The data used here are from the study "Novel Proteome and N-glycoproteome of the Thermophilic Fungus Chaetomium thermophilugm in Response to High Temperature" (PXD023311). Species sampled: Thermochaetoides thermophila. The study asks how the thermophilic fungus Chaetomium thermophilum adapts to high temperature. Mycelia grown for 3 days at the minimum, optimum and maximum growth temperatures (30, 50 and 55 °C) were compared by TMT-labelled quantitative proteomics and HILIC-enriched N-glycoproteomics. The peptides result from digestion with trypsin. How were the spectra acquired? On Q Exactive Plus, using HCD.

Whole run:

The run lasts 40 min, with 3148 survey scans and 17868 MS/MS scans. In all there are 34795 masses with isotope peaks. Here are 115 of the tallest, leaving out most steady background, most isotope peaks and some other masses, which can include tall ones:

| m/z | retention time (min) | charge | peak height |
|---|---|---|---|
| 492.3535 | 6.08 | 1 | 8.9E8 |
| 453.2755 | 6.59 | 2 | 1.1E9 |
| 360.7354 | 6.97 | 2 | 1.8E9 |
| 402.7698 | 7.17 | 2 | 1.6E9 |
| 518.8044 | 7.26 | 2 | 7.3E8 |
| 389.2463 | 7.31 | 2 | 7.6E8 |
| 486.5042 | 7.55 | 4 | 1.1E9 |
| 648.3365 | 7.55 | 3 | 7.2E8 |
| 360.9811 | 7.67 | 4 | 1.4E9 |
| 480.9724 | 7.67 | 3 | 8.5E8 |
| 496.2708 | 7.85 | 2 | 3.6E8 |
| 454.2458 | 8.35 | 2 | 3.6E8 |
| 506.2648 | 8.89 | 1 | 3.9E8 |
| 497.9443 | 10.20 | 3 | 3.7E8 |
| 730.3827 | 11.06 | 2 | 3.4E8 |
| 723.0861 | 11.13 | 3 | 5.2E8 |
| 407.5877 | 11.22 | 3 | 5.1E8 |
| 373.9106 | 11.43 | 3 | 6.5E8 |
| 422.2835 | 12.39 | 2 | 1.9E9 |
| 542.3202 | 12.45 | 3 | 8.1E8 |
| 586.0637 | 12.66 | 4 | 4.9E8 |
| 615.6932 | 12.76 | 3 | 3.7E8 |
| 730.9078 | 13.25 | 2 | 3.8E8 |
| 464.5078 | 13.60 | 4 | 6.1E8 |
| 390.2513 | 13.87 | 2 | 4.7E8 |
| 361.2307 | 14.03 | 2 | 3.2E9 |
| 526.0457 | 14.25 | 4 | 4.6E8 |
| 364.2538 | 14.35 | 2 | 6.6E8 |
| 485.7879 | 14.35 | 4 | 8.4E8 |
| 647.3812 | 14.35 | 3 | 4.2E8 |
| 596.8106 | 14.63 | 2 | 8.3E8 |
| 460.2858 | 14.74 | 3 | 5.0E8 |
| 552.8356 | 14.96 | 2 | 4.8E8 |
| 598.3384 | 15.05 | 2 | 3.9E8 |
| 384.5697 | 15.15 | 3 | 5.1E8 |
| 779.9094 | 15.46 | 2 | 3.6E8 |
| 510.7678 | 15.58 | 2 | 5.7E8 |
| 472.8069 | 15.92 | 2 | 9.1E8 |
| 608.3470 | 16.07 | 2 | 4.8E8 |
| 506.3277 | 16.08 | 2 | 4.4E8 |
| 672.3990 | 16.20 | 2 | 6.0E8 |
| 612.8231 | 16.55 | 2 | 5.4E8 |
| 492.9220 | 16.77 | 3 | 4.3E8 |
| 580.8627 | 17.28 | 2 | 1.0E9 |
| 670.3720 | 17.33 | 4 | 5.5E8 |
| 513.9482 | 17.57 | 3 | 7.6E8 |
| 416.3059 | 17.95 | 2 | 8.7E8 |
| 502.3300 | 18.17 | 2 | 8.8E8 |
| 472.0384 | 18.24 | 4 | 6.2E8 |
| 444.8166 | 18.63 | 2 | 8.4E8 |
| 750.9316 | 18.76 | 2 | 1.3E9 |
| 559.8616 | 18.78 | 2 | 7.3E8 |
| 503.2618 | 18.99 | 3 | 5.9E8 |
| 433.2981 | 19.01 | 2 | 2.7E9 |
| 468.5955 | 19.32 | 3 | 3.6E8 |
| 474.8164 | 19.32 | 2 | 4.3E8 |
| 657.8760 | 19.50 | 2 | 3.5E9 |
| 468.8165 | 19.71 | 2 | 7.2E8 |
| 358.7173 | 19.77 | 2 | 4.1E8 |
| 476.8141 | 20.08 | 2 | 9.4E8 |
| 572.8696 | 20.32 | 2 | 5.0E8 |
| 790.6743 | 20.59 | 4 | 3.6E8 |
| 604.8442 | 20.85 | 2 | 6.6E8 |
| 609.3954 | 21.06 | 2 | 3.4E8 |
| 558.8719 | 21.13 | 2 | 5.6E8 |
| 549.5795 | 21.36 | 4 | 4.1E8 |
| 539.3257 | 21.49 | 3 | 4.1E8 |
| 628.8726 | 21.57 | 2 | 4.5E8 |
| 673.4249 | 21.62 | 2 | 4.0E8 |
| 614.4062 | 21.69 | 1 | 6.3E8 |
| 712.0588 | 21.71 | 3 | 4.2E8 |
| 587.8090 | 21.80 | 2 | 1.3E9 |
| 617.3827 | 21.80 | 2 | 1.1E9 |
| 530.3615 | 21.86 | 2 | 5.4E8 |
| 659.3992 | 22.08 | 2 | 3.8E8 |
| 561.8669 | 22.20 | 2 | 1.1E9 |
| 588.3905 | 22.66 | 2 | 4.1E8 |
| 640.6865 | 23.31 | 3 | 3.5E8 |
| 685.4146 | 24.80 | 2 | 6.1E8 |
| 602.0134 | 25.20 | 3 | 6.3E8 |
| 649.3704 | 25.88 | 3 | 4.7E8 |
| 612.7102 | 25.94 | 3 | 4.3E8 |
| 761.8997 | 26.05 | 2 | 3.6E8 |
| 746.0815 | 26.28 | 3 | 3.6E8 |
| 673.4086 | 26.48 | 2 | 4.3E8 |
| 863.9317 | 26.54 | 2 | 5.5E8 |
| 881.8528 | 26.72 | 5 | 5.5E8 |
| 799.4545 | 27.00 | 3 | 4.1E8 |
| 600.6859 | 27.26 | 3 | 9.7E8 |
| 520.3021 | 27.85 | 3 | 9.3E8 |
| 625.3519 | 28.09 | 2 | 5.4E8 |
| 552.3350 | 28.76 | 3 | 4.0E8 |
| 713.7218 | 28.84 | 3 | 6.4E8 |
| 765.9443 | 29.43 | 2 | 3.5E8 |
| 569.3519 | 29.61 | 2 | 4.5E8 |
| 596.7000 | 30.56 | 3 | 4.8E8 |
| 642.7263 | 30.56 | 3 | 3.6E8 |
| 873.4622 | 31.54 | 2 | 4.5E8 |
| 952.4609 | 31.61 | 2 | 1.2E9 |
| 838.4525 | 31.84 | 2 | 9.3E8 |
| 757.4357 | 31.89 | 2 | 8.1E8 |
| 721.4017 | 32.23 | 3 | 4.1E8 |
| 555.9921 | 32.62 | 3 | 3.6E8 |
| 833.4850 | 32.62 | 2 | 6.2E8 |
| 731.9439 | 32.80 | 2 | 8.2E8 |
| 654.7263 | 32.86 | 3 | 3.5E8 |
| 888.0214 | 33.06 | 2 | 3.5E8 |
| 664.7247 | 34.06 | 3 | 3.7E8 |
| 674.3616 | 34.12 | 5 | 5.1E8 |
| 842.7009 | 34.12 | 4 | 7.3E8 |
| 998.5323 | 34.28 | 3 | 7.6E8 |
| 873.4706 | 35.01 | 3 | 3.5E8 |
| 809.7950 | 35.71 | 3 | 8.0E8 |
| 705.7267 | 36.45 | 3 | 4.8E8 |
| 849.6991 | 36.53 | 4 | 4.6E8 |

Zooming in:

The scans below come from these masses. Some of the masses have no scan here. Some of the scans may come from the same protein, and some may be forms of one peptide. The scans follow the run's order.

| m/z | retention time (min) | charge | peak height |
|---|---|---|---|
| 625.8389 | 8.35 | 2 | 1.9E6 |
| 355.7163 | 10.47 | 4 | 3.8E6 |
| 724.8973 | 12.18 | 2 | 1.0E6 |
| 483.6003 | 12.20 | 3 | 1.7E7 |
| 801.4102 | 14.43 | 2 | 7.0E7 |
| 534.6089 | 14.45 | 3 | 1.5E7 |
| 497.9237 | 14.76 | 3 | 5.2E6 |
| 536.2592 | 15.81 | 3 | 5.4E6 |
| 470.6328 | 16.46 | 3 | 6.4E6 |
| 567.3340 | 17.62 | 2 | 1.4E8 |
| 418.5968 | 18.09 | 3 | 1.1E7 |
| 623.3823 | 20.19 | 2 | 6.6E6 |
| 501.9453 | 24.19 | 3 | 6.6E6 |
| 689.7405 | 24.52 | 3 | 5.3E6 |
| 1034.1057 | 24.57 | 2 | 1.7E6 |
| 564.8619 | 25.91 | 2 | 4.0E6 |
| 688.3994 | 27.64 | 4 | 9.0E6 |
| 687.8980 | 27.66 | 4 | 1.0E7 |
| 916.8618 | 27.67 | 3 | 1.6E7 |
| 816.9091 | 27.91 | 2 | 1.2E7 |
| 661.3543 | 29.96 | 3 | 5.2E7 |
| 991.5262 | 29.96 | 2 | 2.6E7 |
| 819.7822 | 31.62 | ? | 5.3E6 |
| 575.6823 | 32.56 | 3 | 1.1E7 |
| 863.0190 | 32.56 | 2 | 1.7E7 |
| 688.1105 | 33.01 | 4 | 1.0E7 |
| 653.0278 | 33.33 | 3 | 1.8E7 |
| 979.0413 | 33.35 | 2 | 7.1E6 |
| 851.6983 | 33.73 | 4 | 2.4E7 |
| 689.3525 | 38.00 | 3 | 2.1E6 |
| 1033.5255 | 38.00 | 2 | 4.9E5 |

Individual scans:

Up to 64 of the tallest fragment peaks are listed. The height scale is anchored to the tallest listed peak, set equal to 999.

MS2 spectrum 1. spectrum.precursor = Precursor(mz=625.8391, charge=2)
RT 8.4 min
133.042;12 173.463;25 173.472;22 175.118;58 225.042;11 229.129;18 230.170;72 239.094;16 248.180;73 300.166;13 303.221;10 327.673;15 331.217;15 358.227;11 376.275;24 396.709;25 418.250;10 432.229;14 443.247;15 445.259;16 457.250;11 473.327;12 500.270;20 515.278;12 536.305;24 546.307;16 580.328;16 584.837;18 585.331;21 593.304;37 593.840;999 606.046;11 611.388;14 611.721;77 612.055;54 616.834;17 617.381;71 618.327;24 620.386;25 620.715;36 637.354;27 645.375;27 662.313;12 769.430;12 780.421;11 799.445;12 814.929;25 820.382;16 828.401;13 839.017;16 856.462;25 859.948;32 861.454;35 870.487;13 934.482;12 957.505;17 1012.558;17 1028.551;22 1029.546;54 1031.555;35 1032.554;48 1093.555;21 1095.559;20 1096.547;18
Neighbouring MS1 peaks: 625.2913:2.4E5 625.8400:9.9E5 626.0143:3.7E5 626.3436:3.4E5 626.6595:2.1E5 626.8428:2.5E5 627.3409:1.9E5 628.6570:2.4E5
What each peak is: 175.118 y1 +R; 331.217 b1 +[+229.1629]-T; 418.250 b2 +S; 546.307 b3 +Q; 645.375 b4 +V; 934.482 b7 +M[+15.9949]AA; 229.129 y2-NH3; 300.166 y3-NH3; 769.430 y8-CH4SO; 856.462 y9-CH4SO; 799.445 b6-CH4SO; 870.487 b7-CH4SO; 1012.558 b9-CH4SO; 303.221 a1; 617.381 a4; 593.840 prec-CH4SO 2+; 616.834 prec-H2O 2+; 230.170 intact tag
Assignment: [+229.1629]-TSQVM[+15.9949]AAAAR
How sure: 0.90
Lower-ranked matches: none close
From: HTH APSES-type domain-containing protein (CTHT_0051480, G0SDE3, Chaetomium thermophilum)

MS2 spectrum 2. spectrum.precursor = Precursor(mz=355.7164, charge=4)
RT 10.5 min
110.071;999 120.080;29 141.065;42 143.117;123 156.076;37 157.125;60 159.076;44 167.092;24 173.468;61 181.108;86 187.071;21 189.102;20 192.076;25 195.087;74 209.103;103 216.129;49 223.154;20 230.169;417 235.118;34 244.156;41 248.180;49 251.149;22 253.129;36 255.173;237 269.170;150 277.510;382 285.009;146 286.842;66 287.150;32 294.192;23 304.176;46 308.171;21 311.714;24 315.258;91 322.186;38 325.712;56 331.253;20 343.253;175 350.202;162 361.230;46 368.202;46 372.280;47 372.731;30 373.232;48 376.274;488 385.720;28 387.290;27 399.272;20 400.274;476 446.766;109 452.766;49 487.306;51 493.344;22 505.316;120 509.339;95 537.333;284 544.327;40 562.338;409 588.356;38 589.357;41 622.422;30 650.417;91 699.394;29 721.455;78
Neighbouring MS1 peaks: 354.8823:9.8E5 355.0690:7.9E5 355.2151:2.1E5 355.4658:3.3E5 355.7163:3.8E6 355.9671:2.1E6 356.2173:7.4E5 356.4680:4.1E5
What each peak is: 376.274 y1 +K[+229.1629]; 505.316 y2 +E; 562.338 y3 +G; 699.394 y4 +H; 350.202 y4 2+; 385.720 y5 2+ +A; 343.253 b1 +[+229.1629]-L; 400.274 b2 +G; 537.333 b3 +H; 269.170 b3 2+; 650.417 b4 +L; 325.712 b4 2+; 721.455 b5 +A; 361.230 b5 2+; 286.842 b6 3+ +H; 487.306 y2-H2O; 244.156 y2-H2O 2+; 544.327 y3-H2O; 315.258 a1; 372.280 a2; 509.339 a3; 622.422 a4; 159.076 int. GE-CO; 167.092 int. GH-CO; 181.108 int. AH-CO; 187.071 int. GE; 195.087 int. GH; 209.103 int. AH; 223.154 int. HL-CO; 251.149 int. HL; 308.171 int. GHL; 322.186 int. HLA; 110.071 H immonium; 230.169 intact tag
Assignment: [+229.1629]-LGHLAHGEK[+229.1629]
How sure: 0.99
Lower-ranked matches: none close
From: C3H1-type domain-containing protein (CTHT_0018920, G0S2Y3, Chaetomium thermophilum)

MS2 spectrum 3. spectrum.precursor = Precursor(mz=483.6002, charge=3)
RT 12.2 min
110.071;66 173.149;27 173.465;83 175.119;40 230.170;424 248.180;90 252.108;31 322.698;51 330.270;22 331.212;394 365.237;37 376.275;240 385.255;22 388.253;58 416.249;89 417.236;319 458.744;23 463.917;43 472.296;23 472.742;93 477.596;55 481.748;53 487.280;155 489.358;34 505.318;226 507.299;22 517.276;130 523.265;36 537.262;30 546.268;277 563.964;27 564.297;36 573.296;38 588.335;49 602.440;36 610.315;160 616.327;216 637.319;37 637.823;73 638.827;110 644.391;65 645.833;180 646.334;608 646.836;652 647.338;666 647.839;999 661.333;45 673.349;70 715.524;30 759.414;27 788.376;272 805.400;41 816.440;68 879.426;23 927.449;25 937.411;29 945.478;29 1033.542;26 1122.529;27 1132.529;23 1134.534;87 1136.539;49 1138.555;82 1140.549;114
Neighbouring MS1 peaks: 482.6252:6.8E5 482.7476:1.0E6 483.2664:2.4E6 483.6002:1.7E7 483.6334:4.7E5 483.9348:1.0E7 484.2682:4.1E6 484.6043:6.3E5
What each peak is: 376.275 y1 +K[+229.1629]; 505.318 y2 +E; 331.212 y3 2+ +R; 417.236 y5 2+ +GD; 1033.542 y7 +AE; 517.276 y7 2+; 416.249 b1 +[+229.1629]-W; 487.280 b2 +A; 616.327 b3 +E; 673.349 b4 +G; 788.376 b5 +D; 472.742 b6 2+ +R; 537.262 b7 2+ +E; 644.391 y3-NH3; 322.698 y3-NH3 2+; 759.414 y4-NH3; 816.440 y5-NH3; 945.478 y6-NH3; 927.449 b6-NH3; 388.253 a1; 588.335 a3; 477.596 prec-H2O 3+; 230.170 intact tag
Assignment: [+229.1629]-WAEGDREK[+229.1629]
How sure: 0.99
Lower-ranked matches: none close
From: amidase (CTHT_0059210, G0SD75, Chaetomium thermophilum)

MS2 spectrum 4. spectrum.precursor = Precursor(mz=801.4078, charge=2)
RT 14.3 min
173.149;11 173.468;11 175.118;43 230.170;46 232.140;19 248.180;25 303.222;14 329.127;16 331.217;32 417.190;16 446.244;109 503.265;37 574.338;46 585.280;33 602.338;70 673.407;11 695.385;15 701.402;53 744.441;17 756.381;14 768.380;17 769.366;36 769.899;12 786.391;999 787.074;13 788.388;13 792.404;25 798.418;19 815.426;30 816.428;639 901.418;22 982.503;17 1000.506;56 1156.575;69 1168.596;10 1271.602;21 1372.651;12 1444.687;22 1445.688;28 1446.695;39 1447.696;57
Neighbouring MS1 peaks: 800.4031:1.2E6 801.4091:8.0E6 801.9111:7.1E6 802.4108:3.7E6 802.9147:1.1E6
What each peak is: 175.118 y1 +R; 786.391 y7; 901.418 y8 +D; 1156.575 y11 +GVV; 1271.602 y12 +D; 331.217 b1 +[+229.1629]-T; 446.244 b2 +D; 503.265 b3 +G; 602.338 b4 +V; 701.402 b5 +V; 816.428 b6 +D; 1000.506 b8 +PS; 1168.596 b10 +PA; 417.190 y3-NH3; 585.280 y5-NH3; 768.380 y7-H2O; 769.366 y7-NH3; 798.418 b6-H2O; 982.503 b8-H2O; 303.222 a1; 574.338 a4; 673.407 a5; 792.404 prec-H2O 2+; 329.127 int. PAC[+57.0215]; 230.170 intact tag
Assignment: [+229.1629]-TDGVVDPSPAC[+57.0215]VR
How sure: 0.99
Lower-ranked matches: none close
From: amidase (CTHT_0059210, G0SD75, Chaetomium thermophilum)

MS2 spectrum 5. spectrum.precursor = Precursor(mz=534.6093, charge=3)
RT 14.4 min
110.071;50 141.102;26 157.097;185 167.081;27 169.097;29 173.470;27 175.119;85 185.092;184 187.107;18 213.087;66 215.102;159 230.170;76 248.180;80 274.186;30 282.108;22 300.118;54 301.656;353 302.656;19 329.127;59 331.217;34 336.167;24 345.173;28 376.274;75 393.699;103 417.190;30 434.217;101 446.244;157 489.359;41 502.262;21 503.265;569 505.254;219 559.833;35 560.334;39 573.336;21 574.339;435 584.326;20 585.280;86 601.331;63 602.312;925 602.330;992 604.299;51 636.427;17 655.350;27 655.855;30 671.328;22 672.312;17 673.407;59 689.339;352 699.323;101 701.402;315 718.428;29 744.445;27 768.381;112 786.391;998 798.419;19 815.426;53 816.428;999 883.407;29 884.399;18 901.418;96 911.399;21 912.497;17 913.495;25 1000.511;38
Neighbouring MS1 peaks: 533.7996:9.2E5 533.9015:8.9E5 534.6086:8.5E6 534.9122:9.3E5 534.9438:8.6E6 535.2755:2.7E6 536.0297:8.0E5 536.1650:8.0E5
Same neutral mass as scan 4, in a different charge state and at about the same time. Shared peaks include scan 4's b3, b4, b5, b6, b8, y1, y7 and y8.
What each peak is: 175.119 y1 +R; 274.186 y2 +V; 434.217 y3 +C[+57.0215]; 505.254 y4 +A; 602.312 y5 +P; 301.656 y5 2+; 689.339 y6 +S; 345.173 y6 2+; 786.391 y7 +P; 393.699 y7 2+; 901.418 y8 +D; 331.217 b1 +[+229.1629]-T; 446.244 b2 +D; 503.265 b3 +G; 602.330 b4 +V; 701.402 b5 +V; 816.428 b6 +D; 1000.511 b8 +PS; 417.190 y3-NH3; 585.280 y5-NH3; 671.328 y6-H2O; 672.312 y6-NH3; 336.167 y6-H2O 2+; 768.381 y7-H2O; 883.407 y8-H2O; 884.399 y8-NH3; 584.326 b4-H2O; 798.419 b6-H2O; 574.339 a4; 673.407 a5; 141.102 int. PA-CO; 157.097 int. GV; 167.081 int. PS-H2O; 169.097 int. PA; 185.092 int. PS; 187.107 int. VD-CO; 213.087 int. DP; 215.102 int. VD; 282.108 int. DPS-H2O; 300.118 int. DPS; 329.127 int. PAC[+57.0215]; 230.170 intact tag
Assignment: [+229.1629]-TDGVVDPSPAC[+57.0215]VR
How sure: 0.99
Lower-ranked matches: none close
From: amidase (CTHT_0059210, G0SD75, Chaetomium thermophilum)

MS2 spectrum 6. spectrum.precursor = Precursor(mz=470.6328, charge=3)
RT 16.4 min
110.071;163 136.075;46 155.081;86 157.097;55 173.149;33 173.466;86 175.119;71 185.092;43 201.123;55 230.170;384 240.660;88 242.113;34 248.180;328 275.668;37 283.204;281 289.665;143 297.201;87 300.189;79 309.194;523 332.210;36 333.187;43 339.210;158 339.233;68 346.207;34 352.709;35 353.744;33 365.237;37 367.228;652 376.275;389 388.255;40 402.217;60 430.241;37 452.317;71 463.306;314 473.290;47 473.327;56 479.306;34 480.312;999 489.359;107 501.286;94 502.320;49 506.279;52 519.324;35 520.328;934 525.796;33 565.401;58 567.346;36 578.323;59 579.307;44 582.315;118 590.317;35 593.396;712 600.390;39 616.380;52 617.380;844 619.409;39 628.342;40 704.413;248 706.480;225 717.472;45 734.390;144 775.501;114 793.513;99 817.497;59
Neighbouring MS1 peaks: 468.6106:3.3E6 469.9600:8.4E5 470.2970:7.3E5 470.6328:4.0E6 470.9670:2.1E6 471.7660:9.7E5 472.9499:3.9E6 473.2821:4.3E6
What each peak is: 376.275 y1 +K[+229.1629]; 463.306 y2 +S; 520.328 y3 +G; 617.380 y4 +P; 309.194 y4 2+; 704.413 y5 +S; 352.709 y5 2+; 817.497 y6 +L; 367.228 b1 +[+229.1629]-H; 480.312 b2 +L; 240.660 b2 2+; 593.396 b3 +I; 297.201 b3 2+; 706.480 b4 +L; 353.744 b4 2+; 793.513 b5 +S; 502.320 y3-H2O; 300.189 y4-H2O 2+; 775.501 b5-H2O; 388.255 b5-H2O 2+; 339.233 a1; 452.317 a2; 565.401 a3; 155.081 int. PG; 157.097 int. SP-CO; 185.092 int. SP; 201.123 int. LS; 242.113 int. SPG; 110.071 H immonium; 230.170 intact tag
Assignment: [+229.1629]-HLILSPGSK[+229.1629]
How sure: 0.99
Lower-ranked matches: none close
From: Putative TATA binding protein interacting protein (CTHT_0027780, G0S784, Chaetomium thermophilum)

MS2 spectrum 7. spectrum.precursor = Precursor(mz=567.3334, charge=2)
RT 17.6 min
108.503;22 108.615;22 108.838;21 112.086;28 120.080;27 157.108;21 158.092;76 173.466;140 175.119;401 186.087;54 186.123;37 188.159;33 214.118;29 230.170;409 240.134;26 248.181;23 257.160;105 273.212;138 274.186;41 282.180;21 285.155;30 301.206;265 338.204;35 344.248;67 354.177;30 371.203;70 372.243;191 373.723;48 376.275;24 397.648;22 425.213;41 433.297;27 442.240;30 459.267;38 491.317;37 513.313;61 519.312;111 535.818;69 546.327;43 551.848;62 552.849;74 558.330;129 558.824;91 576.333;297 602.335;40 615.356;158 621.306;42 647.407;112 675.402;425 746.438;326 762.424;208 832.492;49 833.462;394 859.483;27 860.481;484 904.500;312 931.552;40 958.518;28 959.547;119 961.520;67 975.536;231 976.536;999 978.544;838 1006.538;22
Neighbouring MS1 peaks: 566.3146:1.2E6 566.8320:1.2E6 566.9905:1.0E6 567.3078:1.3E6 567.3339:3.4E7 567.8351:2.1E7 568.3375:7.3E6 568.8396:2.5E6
What each peak is: 175.119 y1 +R; 274.186 y2 +V; 459.267 y4 +AN; 558.330 y5 +V; 615.356 y6 +G; 762.424 y7 +F; 833.462 y8 +A; 301.206 b1 +[+229.1629]-A; 372.243 b2 +A; 519.312 b3 +F; 576.333 b4 +G; 675.402 b5 +V; 746.438 b6 +A; 860.481 b7 +N; 959.547 b8 +V; 157.108 y1-H2O; 158.092 y1-NH3; 257.160 y2-NH3; 371.203 y3-NH3; 442.240 y4-NH3; 273.212 a1; 344.248 a2; 491.317 a3; 647.407 a5; 832.492 a7; 931.552 a8; 558.824 prec-NH3 2+; 186.087 int. AN; 186.123 int. NV-CO; 214.118 int. NV; 285.155 int. VAN; 112.086 R-NH3 immonium; 120.080 F immonium; 230.170 intact tag
Assignment: [+229.1629]-AAFGVANVR
How sure: 0.99
Lower-ranked matches: none close
From: Prohibitin-like protein (CTHT_0006590, G0RYG3, Chaetomium thermophilum)

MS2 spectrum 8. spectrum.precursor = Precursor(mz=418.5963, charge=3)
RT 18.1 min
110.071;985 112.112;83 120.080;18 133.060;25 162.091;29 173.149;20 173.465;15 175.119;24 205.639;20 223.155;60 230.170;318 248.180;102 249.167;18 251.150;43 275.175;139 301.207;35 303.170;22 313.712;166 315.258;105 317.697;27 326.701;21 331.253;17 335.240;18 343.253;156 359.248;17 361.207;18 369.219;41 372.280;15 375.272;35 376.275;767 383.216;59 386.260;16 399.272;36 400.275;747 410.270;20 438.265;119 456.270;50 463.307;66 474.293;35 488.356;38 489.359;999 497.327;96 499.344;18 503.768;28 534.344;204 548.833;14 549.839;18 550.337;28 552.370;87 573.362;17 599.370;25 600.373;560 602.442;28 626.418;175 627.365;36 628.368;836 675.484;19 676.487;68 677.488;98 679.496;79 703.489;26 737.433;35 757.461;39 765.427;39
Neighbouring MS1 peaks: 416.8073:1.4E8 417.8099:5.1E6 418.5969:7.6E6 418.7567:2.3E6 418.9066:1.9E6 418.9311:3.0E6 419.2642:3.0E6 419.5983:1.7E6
What each peak is: 376.275 y1 +K[+229.1629]; 489.359 y2 +L; 626.418 y3 +H; 313.712 y3 2+; 757.461 y4 +M; 456.270 y6 2+ +GP; 343.253 b1 +[+229.1629]-I; 400.275 b2 +G; 497.327 b3 +P; 628.368 b4 +M; 765.427 b5 +H; 383.216 b5 2+; 359.248 y1-NH3; 315.258 a1; 372.280 a2; 600.373 a4; 737.433 a5; 223.155 int. HL-CO; 251.150 int. HL; 110.071 H immonium; 230.170 intact tag
Assignment: [+229.1629]-IGPMHLK[+229.1629]
How sure: 0.99
Lower-ranked matches: none close
From: HTH APSES-type domain-containing protein (CTHT_0051480, G0SDE3, Chaetomium thermophilum)

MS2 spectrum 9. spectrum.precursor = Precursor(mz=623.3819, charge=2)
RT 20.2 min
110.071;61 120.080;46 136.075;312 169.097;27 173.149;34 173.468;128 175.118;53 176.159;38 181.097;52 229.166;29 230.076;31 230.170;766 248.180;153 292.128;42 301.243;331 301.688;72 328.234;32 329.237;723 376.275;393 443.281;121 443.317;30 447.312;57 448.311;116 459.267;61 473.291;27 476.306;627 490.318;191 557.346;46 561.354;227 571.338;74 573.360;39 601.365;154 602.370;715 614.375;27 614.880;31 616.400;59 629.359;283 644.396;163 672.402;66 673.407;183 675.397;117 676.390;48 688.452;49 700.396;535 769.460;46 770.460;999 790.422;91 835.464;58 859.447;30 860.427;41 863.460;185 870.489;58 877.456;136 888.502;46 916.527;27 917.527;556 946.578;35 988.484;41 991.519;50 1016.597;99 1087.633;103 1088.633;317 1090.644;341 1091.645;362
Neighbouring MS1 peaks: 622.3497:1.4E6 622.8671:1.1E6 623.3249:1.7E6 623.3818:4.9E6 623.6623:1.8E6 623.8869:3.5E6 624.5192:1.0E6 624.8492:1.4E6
What each peak is: 376.275 y1 +K[+229.1629]; 602.370 y3 +PE; 673.407 y4 +A; 770.460 y5 +P; 917.527 y6 +F; 459.267 y6 2+; 329.237 b1 +[+229.1629]-V; 476.306 b2 +F; 573.360 b3 +P; 644.396 b4 +A; 870.489 b6 +PE; 301.243 a1; 448.311 a2; 616.400 a4; 614.375 prec-H2O 2+; 169.097 int. PA; 120.080 F immonium; 230.170 intact tag; 614.880 prec-H2O 2+ M+1
Assignment: [+229.1629]-VFPAPEK[+229.1629]
How sure: 0.98
Lower-ranked matches: none close
From: 2-oxoglutarate dehydrogenase, mitochondrial (CTHT_0001270, G0RZ09, Chaetomium thermophilum)

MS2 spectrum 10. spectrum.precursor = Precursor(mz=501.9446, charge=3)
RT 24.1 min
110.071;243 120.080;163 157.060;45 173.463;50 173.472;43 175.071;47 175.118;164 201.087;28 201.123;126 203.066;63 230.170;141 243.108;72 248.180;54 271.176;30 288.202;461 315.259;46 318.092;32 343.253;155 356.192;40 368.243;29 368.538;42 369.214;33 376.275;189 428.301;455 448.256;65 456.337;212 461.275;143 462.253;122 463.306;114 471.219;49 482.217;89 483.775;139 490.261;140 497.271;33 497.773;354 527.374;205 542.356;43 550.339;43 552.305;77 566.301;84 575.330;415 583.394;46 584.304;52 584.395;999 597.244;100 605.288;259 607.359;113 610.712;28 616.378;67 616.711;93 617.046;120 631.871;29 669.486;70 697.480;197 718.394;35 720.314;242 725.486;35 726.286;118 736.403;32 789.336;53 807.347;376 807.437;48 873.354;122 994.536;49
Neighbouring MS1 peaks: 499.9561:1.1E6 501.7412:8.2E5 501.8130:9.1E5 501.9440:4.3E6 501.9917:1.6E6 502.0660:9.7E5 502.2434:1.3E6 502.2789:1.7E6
What each peak is: 175.118 y1 +R; 288.202 y2 +I; 490.261 y4 +SD; 605.288 y5 +D; 720.314 y6 +D; 807.347 y7 +S; 343.253 b1 +[+229.1629]-I; 456.337 b2 +I; 527.374 b3 +A; 584.395 b4 +G; 697.480 b5 +L; 271.176 y2-NH3; 789.336 y7-H2O; 315.259 a1; 669.486 a5; 175.071 int. SD-CO; 201.123 int. LS; 203.066 int. SD; 318.092 int. SDD; 230.170 intact tag
Assignment: [+229.1629]-IIAGLSDDSDIR
How sure: 0.99
Lower-ranked matches: none close
From: Putative TATA binding protein interacting protein (CTHT_0027780, G0S784, Chaetomium thermophilum)

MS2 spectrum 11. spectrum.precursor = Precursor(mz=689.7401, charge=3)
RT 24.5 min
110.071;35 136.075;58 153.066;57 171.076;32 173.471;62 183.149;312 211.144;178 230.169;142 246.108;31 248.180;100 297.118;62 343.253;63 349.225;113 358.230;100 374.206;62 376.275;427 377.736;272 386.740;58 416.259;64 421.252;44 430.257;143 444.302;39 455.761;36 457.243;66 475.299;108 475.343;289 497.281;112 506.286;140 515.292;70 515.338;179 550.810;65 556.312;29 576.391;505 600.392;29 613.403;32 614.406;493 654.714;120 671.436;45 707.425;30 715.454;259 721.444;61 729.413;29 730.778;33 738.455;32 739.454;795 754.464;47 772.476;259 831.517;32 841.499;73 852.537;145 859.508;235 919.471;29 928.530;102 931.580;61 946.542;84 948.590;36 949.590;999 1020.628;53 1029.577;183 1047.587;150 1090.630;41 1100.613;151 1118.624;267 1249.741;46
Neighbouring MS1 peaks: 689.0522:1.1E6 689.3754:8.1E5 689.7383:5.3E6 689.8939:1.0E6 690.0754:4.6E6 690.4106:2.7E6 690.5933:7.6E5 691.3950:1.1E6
What each peak is: 376.275 y1 +K[+229.1629]; 475.343 y2 +V; 576.391 y3 +T; 739.454 y4 +Y; 852.537 y5 +I; 949.590 y6 +P; 475.299 y6 2+; 1020.628 y7 +A; 343.253 b1 +[+229.1629]-I; 444.302 b2 +T; 515.338 b3 +A; 614.406 b4 +V; 715.454 b5 +T; 772.476 b6 +G; 859.508 b7 +S; 946.542 b8 +S; 1047.587 b9 +T; 1118.624 b10 +A; 721.444 y4-H2O; 931.580 y6-H2O; 754.464 b6-H2O; 841.499 b7-H2O; 928.530 b8-H2O; 1029.577 b9-H2O; 1100.613 b10-H2O; 831.517 a7; 1090.630 a10; 183.149 int. PI-CO; 211.144 int. PI; 246.108 int. TGS; 374.206 int. PIY; 136.075 Y immonium; 230.169 intact tag
Assignment: [+229.1629]-ITAVTGSSTAPIYTVK[+229.1629]
How sure: 0.99
Lower-ranked matches: none close
From: Tudor domain-containing protein (CTHT_0042500, G0SAJ4, Chaetomium thermophilum)

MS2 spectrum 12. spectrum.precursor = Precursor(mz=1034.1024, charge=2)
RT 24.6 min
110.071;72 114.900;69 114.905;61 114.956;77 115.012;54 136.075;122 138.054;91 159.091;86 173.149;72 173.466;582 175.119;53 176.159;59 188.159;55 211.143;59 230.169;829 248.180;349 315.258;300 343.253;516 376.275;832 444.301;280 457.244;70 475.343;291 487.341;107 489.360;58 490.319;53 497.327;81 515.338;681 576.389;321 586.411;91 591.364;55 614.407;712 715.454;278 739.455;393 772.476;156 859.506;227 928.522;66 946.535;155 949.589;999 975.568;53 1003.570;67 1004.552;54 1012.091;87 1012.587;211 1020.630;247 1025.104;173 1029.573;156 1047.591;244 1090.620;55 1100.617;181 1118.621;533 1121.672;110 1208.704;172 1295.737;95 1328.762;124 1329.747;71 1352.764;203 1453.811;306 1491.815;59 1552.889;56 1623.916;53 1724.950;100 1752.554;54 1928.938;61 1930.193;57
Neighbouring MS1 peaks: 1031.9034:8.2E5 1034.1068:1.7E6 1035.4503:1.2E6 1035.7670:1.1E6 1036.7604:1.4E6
Same neutral mass as scan 11, at another charge and at about the same time. Shared peaks include that scan's b9, b10, y1, y2, y3, y4, y6 and y7.
What each peak is: 376.275 y1 +K[+229.1629]; 475.343 y2 +V; 576.389 y3 +T; 739.455 y4 +Y; 949.589 y6 +PI; 1020.630 y7 +A; 1121.672 y8 +T; 1208.704 y9 +S; 1295.737 y10 +S; 1352.764 y11 +G; 1453.811 y12 +T; 1552.889 y13 +V; 1623.916 y14 +A; 1724.950 y15 +T; 343.253 b1 +[+229.1629]-I; 444.301 b2 +T; 515.338 b3 +A; 614.407 b4 +V; 715.454 b5 +T; 772.476 b6 +G; 859.506 b7 +S; 946.535 b8 +S; 1047.591 b9 +T; 1118.621 b10 +A; 1328.762 b12 +PI; 1491.815 b13 +Y; 497.327 b3-H2O; 928.522 b8-H2O; 1029.573 b9-H2O; 1100.617 b10-H2O; 315.258 a1; 487.341 a3; 586.411 a4; 1025.104 prec-H2O 2+; 211.143 int. PI; 136.075 Y immonium; 230.169 intact tag
Assignment: [+229.1629]-ITAVTGSSTAPIYTVK[+229.1629]
How sure: 0.99
Lower-ranked matches: none close
From: Tudor domain-containing protein (CTHT_0042500, G0SAJ4, Chaetomium thermophilum)

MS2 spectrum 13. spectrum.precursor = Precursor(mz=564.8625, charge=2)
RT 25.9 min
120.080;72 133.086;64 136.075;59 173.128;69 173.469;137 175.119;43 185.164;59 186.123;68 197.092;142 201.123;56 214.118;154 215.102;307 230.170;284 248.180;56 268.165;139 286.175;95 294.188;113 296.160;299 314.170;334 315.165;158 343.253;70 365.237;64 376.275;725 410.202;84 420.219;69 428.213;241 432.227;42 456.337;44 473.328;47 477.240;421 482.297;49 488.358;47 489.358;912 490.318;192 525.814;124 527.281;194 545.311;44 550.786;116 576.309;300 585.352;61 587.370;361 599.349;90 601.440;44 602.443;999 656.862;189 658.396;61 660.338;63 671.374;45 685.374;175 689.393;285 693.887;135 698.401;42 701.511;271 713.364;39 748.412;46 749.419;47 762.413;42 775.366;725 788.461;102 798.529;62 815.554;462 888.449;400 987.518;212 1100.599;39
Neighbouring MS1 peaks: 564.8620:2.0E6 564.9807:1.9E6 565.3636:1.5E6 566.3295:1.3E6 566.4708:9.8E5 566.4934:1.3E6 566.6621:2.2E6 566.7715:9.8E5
What each peak is: 376.275 y1 +K[+229.1629]; 489.358 y2 +I; 602.443 y3 +I; 701.511 y4 +V; 815.554 y5 +N; 215.102 b2 +[+42.0106]-AT; 314.170 b3 +V; 428.213 b4 +N; 527.281 b5 +V; 798.529 y5-NH3; 197.092 b2-H2O; 296.160 b3-H2O; 410.202 b4-H2O; 286.175 a3; 173.128 int. TV-CO; 186.123 int. VN-CO; 201.123 int. TV; 214.118 int. VN; 315.165 int. TVN; 230.170 intact tag
Assignment: [+42.0106]-ATVNVIIK[+229.1629]
How sure: 0.99
Lower-ranked matches: none close
From: Ubiquitin carboxyl-terminal hydrolase (CTHT_0011600, G0S0X7, Chaetomium thermophilum)

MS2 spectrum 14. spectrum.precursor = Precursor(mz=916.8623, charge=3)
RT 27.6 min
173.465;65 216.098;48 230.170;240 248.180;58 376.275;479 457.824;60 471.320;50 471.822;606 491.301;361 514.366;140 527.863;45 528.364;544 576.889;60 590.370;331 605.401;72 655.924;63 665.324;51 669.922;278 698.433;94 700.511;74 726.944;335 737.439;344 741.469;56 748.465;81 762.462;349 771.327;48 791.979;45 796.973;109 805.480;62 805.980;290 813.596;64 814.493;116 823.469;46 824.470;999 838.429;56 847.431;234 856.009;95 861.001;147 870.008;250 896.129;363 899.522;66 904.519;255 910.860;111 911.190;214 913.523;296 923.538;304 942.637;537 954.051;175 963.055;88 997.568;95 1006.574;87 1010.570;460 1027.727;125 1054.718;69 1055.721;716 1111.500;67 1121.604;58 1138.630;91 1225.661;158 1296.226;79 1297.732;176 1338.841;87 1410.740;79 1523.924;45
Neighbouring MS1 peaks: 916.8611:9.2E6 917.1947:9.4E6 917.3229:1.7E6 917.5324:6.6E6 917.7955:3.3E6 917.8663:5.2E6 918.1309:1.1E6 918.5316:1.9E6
What each peak is: 376.275 y1 +K[+229.1629]; 491.301 y2 +D; 590.370 y3 +V; 737.439 y4 +F; 824.470 y5 +S; 923.538 y6 +V; 1010.570 y7 +S; 1138.630 y8 +Q; 1225.661 y9 +S; 1410.740 y12 +GGA; 847.431 y15 2+ +PGE; 700.511 b2 +[+229.1629]-LK[+229.1629]; 813.596 b3 +L; 942.637 b4 +E; 471.822 b4 2+; 1055.721 b5 +I; 528.364 b5 2+; 576.889 b6 2+ +P; 605.401 b7 2+ +G; 1338.841 b8 +E; 669.922 b8 2+; 698.433 b9 2+ +G; 726.944 b10 2+ +G; 1523.924 b11 +A; 762.462 b11 2+; 805.980 b12 2+ +S; 870.008 b13 2+ +Q; 913.523 b14 2+ +S; 963.055 b15 2+ +V; 1006.574 b16 2+ +S; 1121.604 y8-NH3; 838.429 y15-H2O 2+; 796.973 b12-H2O 2+; 861.001 b13-H2O 2+; 904.519 b14-H2O 2+; 954.051 b15-H2O 2+; 997.568 b16-H2O 2+; 1027.727 a5; 910.860 prec-H2O 3+; 911.190 prec-NH3 3+; 216.098 int. SQ; 230.170 intact tag
Assignment: [+229.1629]-LK[+229.1629]LEIPGEGGASQSVSFVDK[+229.1629]
How sure: 0.99
Lower-ranked matches: none close
From: Ubiquitin carboxyl-terminal hydrolase (CTHT_0011600, G0S0X7, Chaetomium thermophilum)

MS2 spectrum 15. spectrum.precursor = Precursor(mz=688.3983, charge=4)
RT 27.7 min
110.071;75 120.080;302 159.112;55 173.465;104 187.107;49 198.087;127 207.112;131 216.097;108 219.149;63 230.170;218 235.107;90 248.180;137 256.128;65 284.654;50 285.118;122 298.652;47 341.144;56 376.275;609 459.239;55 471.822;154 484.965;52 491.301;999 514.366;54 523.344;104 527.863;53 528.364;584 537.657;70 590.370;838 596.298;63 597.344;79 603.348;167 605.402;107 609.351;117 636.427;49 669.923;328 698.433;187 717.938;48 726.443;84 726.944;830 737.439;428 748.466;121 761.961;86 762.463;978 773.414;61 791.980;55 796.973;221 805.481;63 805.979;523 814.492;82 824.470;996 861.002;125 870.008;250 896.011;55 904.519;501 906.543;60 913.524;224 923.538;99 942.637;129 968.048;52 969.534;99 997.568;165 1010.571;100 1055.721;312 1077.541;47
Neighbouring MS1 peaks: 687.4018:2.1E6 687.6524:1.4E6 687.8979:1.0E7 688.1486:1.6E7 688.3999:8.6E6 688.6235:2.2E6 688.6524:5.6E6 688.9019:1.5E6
What each peak is: 376.275 y1 +K[+229.1629]; 491.301 y2 +D; 590.370 y3 +V; 737.439 y4 +F; 824.470 y5 +S; 923.538 y6 +V; 1010.571 y7 +S; 942.637 b4; 471.822 b4 2+; 1055.721 b5 +I; 528.364 b5 2+; 605.402 b7 2+ +PG; 669.923 b8 2+ +E; 698.433 b9 2+ +G; 726.944 b10 2+ +G; 762.463 b11 2+ +A; 805.979 b12 2+ +S; 870.008 b13 2+ +Q; 913.524 b14 2+ +S; 717.938 b10-H2O 2+; 796.973 b12-H2O 2+; 861.002 b13-H2O 2+; 904.519 b14-H2O 2+; 997.568 b16-H2O 2+; 159.112 int. SV-CO; 187.107 int. SV; 198.087 int. SQ-H2O; 207.112 int. SF-CO; 216.097 int. SQ; 235.107 int. SF; 341.144 int. PGEG; 120.080 F immonium; 230.170 intact tag
Assignment: [+229.1629]-LK[+229.1629]LEIPGEGGASQSVSFVDK[+229.1629] as its M+2 isotope
How sure: 0.99
Lower-ranked matches: none close
From: Ubiquitin carboxyl-terminal hydrolase (CTHT_0011600, G0S0X7, Chaetomium thermophilum)

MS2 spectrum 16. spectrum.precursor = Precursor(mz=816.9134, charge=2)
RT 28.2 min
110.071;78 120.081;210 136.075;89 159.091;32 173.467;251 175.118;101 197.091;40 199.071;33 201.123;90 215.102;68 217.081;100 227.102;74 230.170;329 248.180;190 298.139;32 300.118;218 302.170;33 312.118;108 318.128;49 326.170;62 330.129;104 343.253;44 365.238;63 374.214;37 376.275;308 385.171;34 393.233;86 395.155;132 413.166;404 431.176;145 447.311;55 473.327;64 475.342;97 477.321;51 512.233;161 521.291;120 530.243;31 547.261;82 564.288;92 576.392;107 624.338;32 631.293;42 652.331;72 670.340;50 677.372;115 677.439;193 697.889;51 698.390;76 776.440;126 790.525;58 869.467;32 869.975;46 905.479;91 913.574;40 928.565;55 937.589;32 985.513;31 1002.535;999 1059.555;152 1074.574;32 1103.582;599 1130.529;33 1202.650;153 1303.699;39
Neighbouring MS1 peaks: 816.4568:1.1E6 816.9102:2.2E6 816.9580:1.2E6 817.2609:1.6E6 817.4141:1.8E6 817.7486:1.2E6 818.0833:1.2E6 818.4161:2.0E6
What each peak is: no ion series assigned
Assignment: unidentified

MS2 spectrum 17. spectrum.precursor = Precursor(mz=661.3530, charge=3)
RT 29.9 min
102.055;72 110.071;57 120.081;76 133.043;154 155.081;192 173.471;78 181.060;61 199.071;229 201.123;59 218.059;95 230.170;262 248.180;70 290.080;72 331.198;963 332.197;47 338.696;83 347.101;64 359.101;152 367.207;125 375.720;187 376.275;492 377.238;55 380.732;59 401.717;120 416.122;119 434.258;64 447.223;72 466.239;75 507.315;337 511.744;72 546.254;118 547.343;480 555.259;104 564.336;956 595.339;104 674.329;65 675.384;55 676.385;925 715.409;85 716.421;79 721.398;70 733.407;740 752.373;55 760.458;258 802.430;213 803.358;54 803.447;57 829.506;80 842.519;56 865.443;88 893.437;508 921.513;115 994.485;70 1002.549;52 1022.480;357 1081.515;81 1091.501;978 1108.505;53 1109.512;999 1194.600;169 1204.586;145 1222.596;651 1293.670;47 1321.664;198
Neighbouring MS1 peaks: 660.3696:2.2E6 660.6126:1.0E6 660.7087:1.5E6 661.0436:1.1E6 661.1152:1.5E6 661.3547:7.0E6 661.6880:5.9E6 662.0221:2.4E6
What each peak is: 376.275 y1 +K[+229.1629]; 507.315 y2 +M; 564.336 y3 +G; 331.198 y4 2+ +P; 760.458 y5 +V; 380.732 y5 2+; 377.238 b1 +[+229.1629]-F; 434.258 b2 +G; 547.343 b3 +L; 676.385 b4 +E; 733.407 b5 +G; 893.437 b6 +C[+57.0215]; 1022.480 b7 +E; 1109.512 b8 +S; 1222.596 b9 +L; 1321.664 b10 +V; 1091.501 b8-H2O; 1204.586 b9-H2O; 865.443 a6; 994.485 a7; 1081.515 a8; 1194.600 a9; 1293.670 a10; 155.081 int. PG; 201.123 int. SL; 218.059 int. GC[+57.0215]; 290.080 int. C[+57.0215]E; 347.101 int. EGC[+57.0215]; 102.055 E immonium; 120.081 F immonium; 133.043 C(cam) immonium; 230.170 intact tag
Assignment: [+229.1629]-FGLEGC[+57.0215]ESLVPGMK[+229.1629]
How sure: 0.99
Lower-ranked matches: none close
From: 2-oxoglutarate dehydrogenase, mitochondrial (CTHT_0001270, G0RZ09, Chaetomium thermophilum)

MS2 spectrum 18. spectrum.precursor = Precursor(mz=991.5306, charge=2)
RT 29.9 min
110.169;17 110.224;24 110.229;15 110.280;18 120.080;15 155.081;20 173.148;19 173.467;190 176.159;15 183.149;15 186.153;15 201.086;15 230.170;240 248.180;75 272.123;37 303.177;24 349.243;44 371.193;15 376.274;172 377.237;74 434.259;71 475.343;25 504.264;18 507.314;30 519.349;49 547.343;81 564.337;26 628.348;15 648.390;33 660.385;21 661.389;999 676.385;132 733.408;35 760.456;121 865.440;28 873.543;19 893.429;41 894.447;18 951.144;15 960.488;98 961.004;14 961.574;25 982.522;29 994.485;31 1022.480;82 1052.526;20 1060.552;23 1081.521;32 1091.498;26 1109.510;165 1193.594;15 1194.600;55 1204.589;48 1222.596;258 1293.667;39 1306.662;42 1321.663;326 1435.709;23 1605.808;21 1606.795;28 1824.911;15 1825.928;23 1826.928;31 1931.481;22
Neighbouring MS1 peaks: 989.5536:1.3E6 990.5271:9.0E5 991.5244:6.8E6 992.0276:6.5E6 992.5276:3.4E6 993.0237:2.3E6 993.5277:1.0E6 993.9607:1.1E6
The same neutral mass as scan 17, in a different charge state and at about the same time. The peaks in common include scan 17's b7, b8, b9, b10, y1, y2, y3 and y5.
What each peak is: 376.274 y1 +K[+229.1629]; 507.314 y2 +M; 564.337 y3 +G; 661.389 y4 +P; 760.456 y5 +V; 873.543 y6 +L; 1306.662 y10; 1435.709 y11 +E; 1605.808 y13 +GL; 377.237 b1 +[+229.1629]-F; 434.259 b2 +G; 547.343 b3 +L; 676.385 b4 +E; 733.408 b5 +G; 893.429 b6 +C[+57.0215]; 1022.480 b7 +E; 1109.510 b8 +S; 1222.596 b9 +L; 1321.663 b10 +V; 1091.498 b8-H2O; 1204.589 b9-H2O; 349.243 a1; 519.349 a3; 648.390 a4; 865.440 a6; 994.485 a7; 1081.521 a8; 1194.600 a9; 1293.667 a10; 982.522 prec-H2O 2+; 155.081 int. PG; 120.080 F immonium; 230.170 intact tag
Assignment: [+229.1629]-FGLEGC[+57.0215]ESLVPGMK[+229.1629]
How sure: 0.99
Lower-ranked matches: none close
From: 2-oxoglutarate dehydrogenase, mitochondrial (CTHT_0001270, G0RZ09, Chaetomium thermophilum)

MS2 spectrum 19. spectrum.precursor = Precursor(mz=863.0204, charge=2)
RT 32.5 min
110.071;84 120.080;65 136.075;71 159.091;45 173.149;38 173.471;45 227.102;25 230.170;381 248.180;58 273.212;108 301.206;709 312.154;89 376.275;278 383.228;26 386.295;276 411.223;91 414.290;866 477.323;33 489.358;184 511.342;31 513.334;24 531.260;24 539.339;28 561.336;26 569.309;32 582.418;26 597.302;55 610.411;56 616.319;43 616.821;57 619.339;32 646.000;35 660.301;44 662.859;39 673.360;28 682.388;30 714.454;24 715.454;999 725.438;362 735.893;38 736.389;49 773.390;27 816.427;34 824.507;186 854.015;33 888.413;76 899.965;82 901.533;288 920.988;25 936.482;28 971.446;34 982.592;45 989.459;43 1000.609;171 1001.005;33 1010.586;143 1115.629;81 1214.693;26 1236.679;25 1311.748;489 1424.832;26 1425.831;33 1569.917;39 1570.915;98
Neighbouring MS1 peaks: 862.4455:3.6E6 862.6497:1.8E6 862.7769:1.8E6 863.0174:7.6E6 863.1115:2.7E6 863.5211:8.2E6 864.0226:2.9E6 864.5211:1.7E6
What each peak is: 376.275 y1 +K[+229.1629]; 489.358 y2 +L; 715.454 y4 +PE; 901.533 y5 +W; 1000.609 y6 +V; 1115.629 y7 +D; 1214.693 y8 +V; 1311.748 y9 +P; 1424.832 y10 +I; 301.206 b1 +[+229.1629]-A; 414.290 b2 +I; 511.342 b3 +P; 610.411 b4 +V; 725.438 b5 +D; 824.507 b6 +V; 1010.586 b7 +W; 1236.679 b9 +PE; 982.592 y6-H2O; 273.212 a1; 386.295 a2; 582.418 a4; 854.015 prec-H2O 2+; 227.102 int. PE; 312.154 int. PVD; 411.223 int. PVDV; 597.302 int. PVDVW; 159.091 W immonium; 230.170 intact tag; 1425.831 y10 M+1
Assignment: [+229.1629]-AIPVDVWPELK[+229.1629]
How sure: 0.99
Lower-ranked matches: none close
From: acetyl-CoA C-acyltransferase (CTHT_0045020, G0S994, Chaetomium thermophilum)

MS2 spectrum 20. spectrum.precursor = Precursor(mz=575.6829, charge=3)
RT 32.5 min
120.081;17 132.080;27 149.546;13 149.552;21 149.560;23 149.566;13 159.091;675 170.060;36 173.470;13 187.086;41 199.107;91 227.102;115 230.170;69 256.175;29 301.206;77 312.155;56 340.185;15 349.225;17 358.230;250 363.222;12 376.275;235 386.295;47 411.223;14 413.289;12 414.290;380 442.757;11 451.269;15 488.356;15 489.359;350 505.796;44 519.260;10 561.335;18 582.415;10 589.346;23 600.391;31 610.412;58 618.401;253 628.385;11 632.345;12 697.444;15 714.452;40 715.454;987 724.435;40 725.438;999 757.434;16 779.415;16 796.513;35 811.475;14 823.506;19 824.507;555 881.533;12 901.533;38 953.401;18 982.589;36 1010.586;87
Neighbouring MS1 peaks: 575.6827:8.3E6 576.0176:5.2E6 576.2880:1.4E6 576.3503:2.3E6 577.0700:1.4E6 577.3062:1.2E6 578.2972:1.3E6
The same neutral mass as scan 19, in a different charge state and at about the same time. Shared peaks include scan 19's b4, b5, b6, b7, y1, y2, y4 and y5.
What each peak is: 376.275 y1 +K[+229.1629]; 489.359 y2 +L; 618.401 y3 +E; 715.454 y4 +P; 358.230 y4 2+; 901.533 y5 +W; 451.269 y5 2+; 301.206 b1 +[+229.1629]-A; 414.290 b2 +I; 610.412 b4 +PV; 725.438 b5 +D; 824.507 b6 +V; 1010.586 b7 +W; 600.391 y3-H2O; 697.444 y4-H2O; 349.225 y4-H2O 2+; 442.757 y5-NH3 2+; 982.589 y6-H2O; 386.295 a2; 582.415 a4; 796.513 a6; 199.107 int. PE-CO; 227.102 int. PE; 312.155 int. PVD; 340.185 int. PEL; 411.223 int. PVDV; 159.091 W immonium; 230.170 intact tag
Assignment: [+229.1629]-AIPVDVWPELK[+229.1629]
How sure: 0.99
Lower-ranked matches: none close
From: acetyl-CoA C-acyltransferase (CTHT_0045020, G0S994, Chaetomium thermophilum)

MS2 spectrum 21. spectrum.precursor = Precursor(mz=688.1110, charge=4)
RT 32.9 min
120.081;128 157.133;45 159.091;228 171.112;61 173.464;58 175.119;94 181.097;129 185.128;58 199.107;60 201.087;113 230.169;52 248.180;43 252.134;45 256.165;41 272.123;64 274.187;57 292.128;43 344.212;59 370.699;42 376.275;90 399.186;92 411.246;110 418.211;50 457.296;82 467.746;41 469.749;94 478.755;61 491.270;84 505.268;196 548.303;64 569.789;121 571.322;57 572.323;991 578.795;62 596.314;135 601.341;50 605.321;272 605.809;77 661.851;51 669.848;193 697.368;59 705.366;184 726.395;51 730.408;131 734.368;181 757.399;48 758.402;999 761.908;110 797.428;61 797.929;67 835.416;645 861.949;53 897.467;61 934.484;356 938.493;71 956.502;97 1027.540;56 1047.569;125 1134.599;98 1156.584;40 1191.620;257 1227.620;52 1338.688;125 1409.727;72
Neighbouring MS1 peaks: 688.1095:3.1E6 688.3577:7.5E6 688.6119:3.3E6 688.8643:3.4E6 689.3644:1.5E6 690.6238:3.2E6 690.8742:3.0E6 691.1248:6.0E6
What each peak is: 175.119 y1 +R; 274.187 y2 +V; 411.246 y3 +H; 548.303 y4 +H; 605.321 y5 +G; 734.368 y6 +E; 835.416 y7 +T; 418.211 y7 2+; 934.484 y8 +V; 467.746 y8 2+; 1047.569 y9 +L; 1134.599 y10 +S; 1191.620 y11 +G; 596.314 y11 2+; 1338.688 y12 +F; 669.848 y12 2+; 1409.727 y13 +A; 705.366 y13 2+; 761.908 y14 2+ +L; 797.428 y15 2+ +A; 861.949 y16 2+ +E; 897.467 y17 2+ +A; 344.212 b1 +[+229.1629]-N; 457.296 b2 +I; 572.323 b3 +D; 758.402 b4 +W; 956.502 b6 +PT; 1027.540 b7 +A; 1156.584 b8 +E; 1227.620 b9 +A; 938.493 b6-H2O; 730.408 a4; 157.133 int. AL-CO; 171.112 int. PT-CO; 181.097 int. PT-H2O; 185.128 int. AL; 199.107 int. PT; 201.087 int. AE; 256.165 int. ALA; 272.123 int. AEA; 292.128 int. FGS; 399.186 int. PTAE; 120.081 F immonium; 159.091 W immonium; 230.169 intact tag; 797.929 y15 2+ M+1
Assignment: [+229.1629]-NIDWPTAEALAFGSLVTEGHHVR
How sure: 0.99
Lower-ranked matches: none close
From: 2-oxoglutarate dehydrogenase, mitochondrial (CTHT_0001270, G0RZ09, Chaetomium thermophilum)

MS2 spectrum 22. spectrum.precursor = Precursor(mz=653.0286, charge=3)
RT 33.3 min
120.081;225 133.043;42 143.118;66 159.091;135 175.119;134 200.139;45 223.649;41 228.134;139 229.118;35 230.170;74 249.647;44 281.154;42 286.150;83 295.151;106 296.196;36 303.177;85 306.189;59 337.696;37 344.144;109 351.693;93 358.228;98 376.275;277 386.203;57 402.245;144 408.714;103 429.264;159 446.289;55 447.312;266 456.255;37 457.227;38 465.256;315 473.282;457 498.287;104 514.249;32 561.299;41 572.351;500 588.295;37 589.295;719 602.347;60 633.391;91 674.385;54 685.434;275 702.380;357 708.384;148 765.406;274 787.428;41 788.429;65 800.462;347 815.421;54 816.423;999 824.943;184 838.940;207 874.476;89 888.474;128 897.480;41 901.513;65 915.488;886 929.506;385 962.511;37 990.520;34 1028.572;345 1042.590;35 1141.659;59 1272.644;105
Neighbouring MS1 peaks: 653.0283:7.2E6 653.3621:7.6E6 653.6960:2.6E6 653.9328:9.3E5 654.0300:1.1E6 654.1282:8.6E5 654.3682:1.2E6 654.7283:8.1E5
What each peak is: 175.119 y1 +R; 303.177 y2 +Q; 402.245 y3 +V; 473.282 y4 +A; 572.351 y5 +V; 685.434 y6 +L; 800.462 y7 +D; 915.488 y8 +D; 1028.572 y9 +L; 1141.659 y10 +L; 358.228 b1 +[+229.1629]-Q; 429.264 b2 +A; 589.295 b3 +C[+57.0215]; 702.380 b4 +I; 816.423 b5 +N; 929.506 b6 +L; 1042.590 b7 +L; 1272.644 b9 +DD; 286.150 y2-NH3; 456.255 y4-NH3; 897.480 y8-H2O; 561.299 a3; 674.385 a4; 788.429 a5; 901.513 a6; 200.139 int. IN-CO; 228.134 int. IN; 229.118 int. LD; 344.144 int. LDD; 457.227 int. LLDD; 133.043 C(cam) immonium; 230.170 intact tag
Assignment: [+229.1629]-QAC[+57.0215]INLLDDLVAVQR
How sure: 0.99
Lower-ranked matches: none close
From: Putative TATA binding protein interacting protein (CTHT_0027780, G0S784, Chaetomium thermophilum)

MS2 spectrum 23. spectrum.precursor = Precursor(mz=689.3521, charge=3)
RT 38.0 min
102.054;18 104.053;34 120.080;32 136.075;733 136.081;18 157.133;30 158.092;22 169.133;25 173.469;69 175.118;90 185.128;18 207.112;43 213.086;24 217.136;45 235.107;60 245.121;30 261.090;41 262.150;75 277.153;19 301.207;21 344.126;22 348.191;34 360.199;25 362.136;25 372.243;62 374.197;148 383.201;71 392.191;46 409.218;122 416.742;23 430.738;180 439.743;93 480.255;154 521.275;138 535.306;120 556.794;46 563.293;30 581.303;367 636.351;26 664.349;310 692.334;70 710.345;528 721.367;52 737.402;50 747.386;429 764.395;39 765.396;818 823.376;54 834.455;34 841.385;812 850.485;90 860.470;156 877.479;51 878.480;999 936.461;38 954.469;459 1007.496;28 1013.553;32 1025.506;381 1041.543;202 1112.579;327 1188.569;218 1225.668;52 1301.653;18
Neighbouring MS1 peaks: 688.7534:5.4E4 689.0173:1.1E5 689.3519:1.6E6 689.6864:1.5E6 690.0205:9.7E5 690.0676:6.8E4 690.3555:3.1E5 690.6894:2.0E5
What each peak is: 175.118 y1 +R; 262.150 y2 +S; 409.218 y3 +F; 480.255 y4 +A; 581.303 y5 +T; 710.345 y6 +E; 841.385 y7 +M; 954.469 y8 +L; 1025.506 y9 +A; 1188.569 y10 +Y; 1301.653 y11 +L; 301.207 b1 +[+229.1629]-A; 372.243 b2 +A; 535.306 b3 +Y; 664.349 b4 +E; 765.396 b5 +T; 878.480 b6 +L; 1041.543 b7 +Y; 1112.579 b8 +A; 1225.668 b9 +L; 158.092 y1-NH3; 245.121 y2-NH3; 392.191 y3-NH3; 563.293 y5-H2O; 692.334 y6-H2O; 823.376 y7-H2O; 936.461 y8-H2O; 1007.496 y9-H2O; 747.386 b5-H2O; 860.470 b6-H2O; 636.351 a4; 737.402 a5; 850.485 a6; 1013.553 a7; 157.133 int. AL-CO; 185.128 int. AL; 207.112 int. AY-CO; 235.107 int. AY; 261.090 int. ME; 277.153 int. LY; 344.126 int. MET-H2O; 348.191 int. LYA; 362.136 int. MET; 102.054 E immonium; 104.053 M immonium; 120.080 F immonium; 136.075 Y immonium
Assignment: [+229.1629]-AAYETLYALMETAFSR
How sure: 0.99
Lower-ranked matches: none close
From: Putative TATA binding protein interacting protein (CTHT_0027780, G0S784, Chaetomium thermophilum)

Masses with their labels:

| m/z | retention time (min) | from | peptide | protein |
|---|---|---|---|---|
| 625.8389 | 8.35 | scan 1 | [+229.1629]-TSQVM[+15.9949]AAAAR | HTH APSES-type domain-containing protein (G0SDE3) |
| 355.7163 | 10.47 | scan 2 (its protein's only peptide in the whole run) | [+229.1629]-LGHLAHGEK[+229.1629] | C3H1-type domain-containing protein (G0S2Y3) (rests on one peptide) |
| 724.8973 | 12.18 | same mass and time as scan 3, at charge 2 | [+229.1629]-WAEGDREK[+229.1629] | amidase (G0SD75) |
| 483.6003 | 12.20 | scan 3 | [+229.1629]-WAEGDREK[+229.1629] | amidase (G0SD75) |
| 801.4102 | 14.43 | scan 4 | [+229.1629]-TDGVVDPSPAC[+57.0215]VR | amidase (G0SD75) |
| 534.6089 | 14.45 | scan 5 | [+229.1629]-TDGVVDPSPAC[+57.0215]VR | amidase (G0SD75) |
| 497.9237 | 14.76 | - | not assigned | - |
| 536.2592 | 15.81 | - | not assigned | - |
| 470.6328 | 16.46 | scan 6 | [+229.1629]-HLILSPGSK[+229.1629] | Putative TATA binding protein interacting protein (G0S784) |
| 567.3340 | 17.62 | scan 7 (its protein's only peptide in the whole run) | [+229.1629]-AAFGVANVR | Prohibitin-like protein (G0RYG3) (rests on one peptide) |
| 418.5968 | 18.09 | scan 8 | [+229.1629]-IGPMHLK[+229.1629] | HTH APSES-type domain-containing protein (G0SDE3) |
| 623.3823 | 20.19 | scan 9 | [+229.1629]-VFPAPEK[+229.1629] | 2-oxoglutarate dehydrogenase, mitochondrial (G0RZ09) |
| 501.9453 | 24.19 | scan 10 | [+229.1629]-IIAGLSDDSDIR | Putative TATA binding protein interacting protein (G0S784) |
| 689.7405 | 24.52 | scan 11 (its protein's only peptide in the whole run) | [+229.1629]-ITAVTGSSTAPIYTVK[+229.1629] | Tudor domain-containing protein (G0SAJ4) (rests on one peptide) |
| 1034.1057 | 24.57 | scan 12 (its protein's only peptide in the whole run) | [+229.1629]-ITAVTGSSTAPIYTVK[+229.1629] | Tudor domain-containing protein (G0SAJ4) (rests on one peptide) |
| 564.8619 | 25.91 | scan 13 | [+42.0106]-ATVNVIIK[+229.1629] | Ubiquitin carboxyl-terminal hydrolase (G0S0X7) |
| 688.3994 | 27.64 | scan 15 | [+229.1629]-LK[+229.1629]LEIPGEGGASQSVSFVDK[+229.1629] as its M+2 isotope | Ubiquitin carboxyl-terminal hydrolase (G0S0X7) |
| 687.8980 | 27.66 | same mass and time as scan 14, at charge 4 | [+229.1629]-LK[+229.1629]LEIPGEGGASQSVSFVDK[+229.1629] | Ubiquitin carboxyl-terminal hydrolase (G0S0X7) |
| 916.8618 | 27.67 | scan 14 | [+229.1629]-LK[+229.1629]LEIPGEGGASQSVSFVDK[+229.1629] | Ubiquitin carboxyl-terminal hydrolase (G0S0X7) |
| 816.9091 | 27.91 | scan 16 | not assigned | - |
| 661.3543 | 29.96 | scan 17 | [+229.1629]-FGLEGC[+57.0215]ESLVPGMK[+229.1629] | 2-oxoglutarate dehydrogenase, mitochondrial (G0RZ09) |
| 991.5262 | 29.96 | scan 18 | [+229.1629]-FGLEGC[+57.0215]ESLVPGMK[+229.1629] | 2-oxoglutarate dehydrogenase, mitochondrial (G0RZ09) |
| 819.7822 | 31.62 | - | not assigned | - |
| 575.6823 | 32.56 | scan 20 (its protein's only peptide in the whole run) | [+229.1629]-AIPVDVWPELK[+229.1629] | acetyl-CoA C-acyltransferase (G0S994) (rests on one peptide) |
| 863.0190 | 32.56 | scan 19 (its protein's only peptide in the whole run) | [+229.1629]-AIPVDVWPELK[+229.1629] | acetyl-CoA C-acyltransferase (G0S994) (rests on one peptide) |
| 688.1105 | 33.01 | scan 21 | [+229.1629]-NIDWPTAEALAFGSLVTEGHHVR | 2-oxoglutarate dehydrogenase, mitochondrial (G0RZ09) |
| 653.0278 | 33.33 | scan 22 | [+229.1629]-QAC[+57.0215]INLLDDLVAVQR | Putative TATA binding protein interacting protein (G0S784) |
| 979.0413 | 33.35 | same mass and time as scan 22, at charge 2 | [+229.1629]-QAC[+57.0215]INLLDDLVAVQR | Putative TATA binding protein interacting protein (G0S784) |
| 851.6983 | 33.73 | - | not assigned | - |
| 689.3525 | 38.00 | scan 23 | [+229.1629]-AAYETLYALMETAFSR | Putative TATA binding protein interacting protein (G0S784) |
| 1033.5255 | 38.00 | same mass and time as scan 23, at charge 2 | [+229.1629]-AAYETLYALMETAFSR | Putative TATA binding protein interacting protein (G0S784) |

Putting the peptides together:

- Scans 1 and 8: 2 peptides of HTH APSES-type domain-containing protein (CTHT_0051480, G0SDE3, Chaetomium thermophilum). These scans cover residues 178-184 and 227-236 of its 611 residues.
- Scans 3, 4 and 5: 2 peptides of amidase (CTHT_0059210, G0SD75, Chaetomium thermophilum). These scans cover residues 94-101 and 313-325 of its 561 residues.
- Scans 6, 10, 22 and 23: 4 peptides of Putative TATA binding protein interacting protein (CTHT_0027780, G0S784, Chaetomium thermophilum). These scans cover residues 552-566, 801-809, 1197-1212 and 1222-1233 of its 1353 residues.
- Scans 9, 17, 18 and 21: 3 peptides of 2-oxoglutarate dehydrogenase, mitochondrial (CTHT_0001270, G0RZ09, Chaetomium thermophilum). These scans cover residues 292-305, 664-686 and 821-827 of its 1042 residues.
- Scans 13, 14 and 15: 2 peptides of Ubiquitin carboxyl-terminal hydrolase (CTHT_0011600, G0S0X7, Chaetomium thermophilum). These scans cover residues 2-9 and 217-236 of its 549 residues.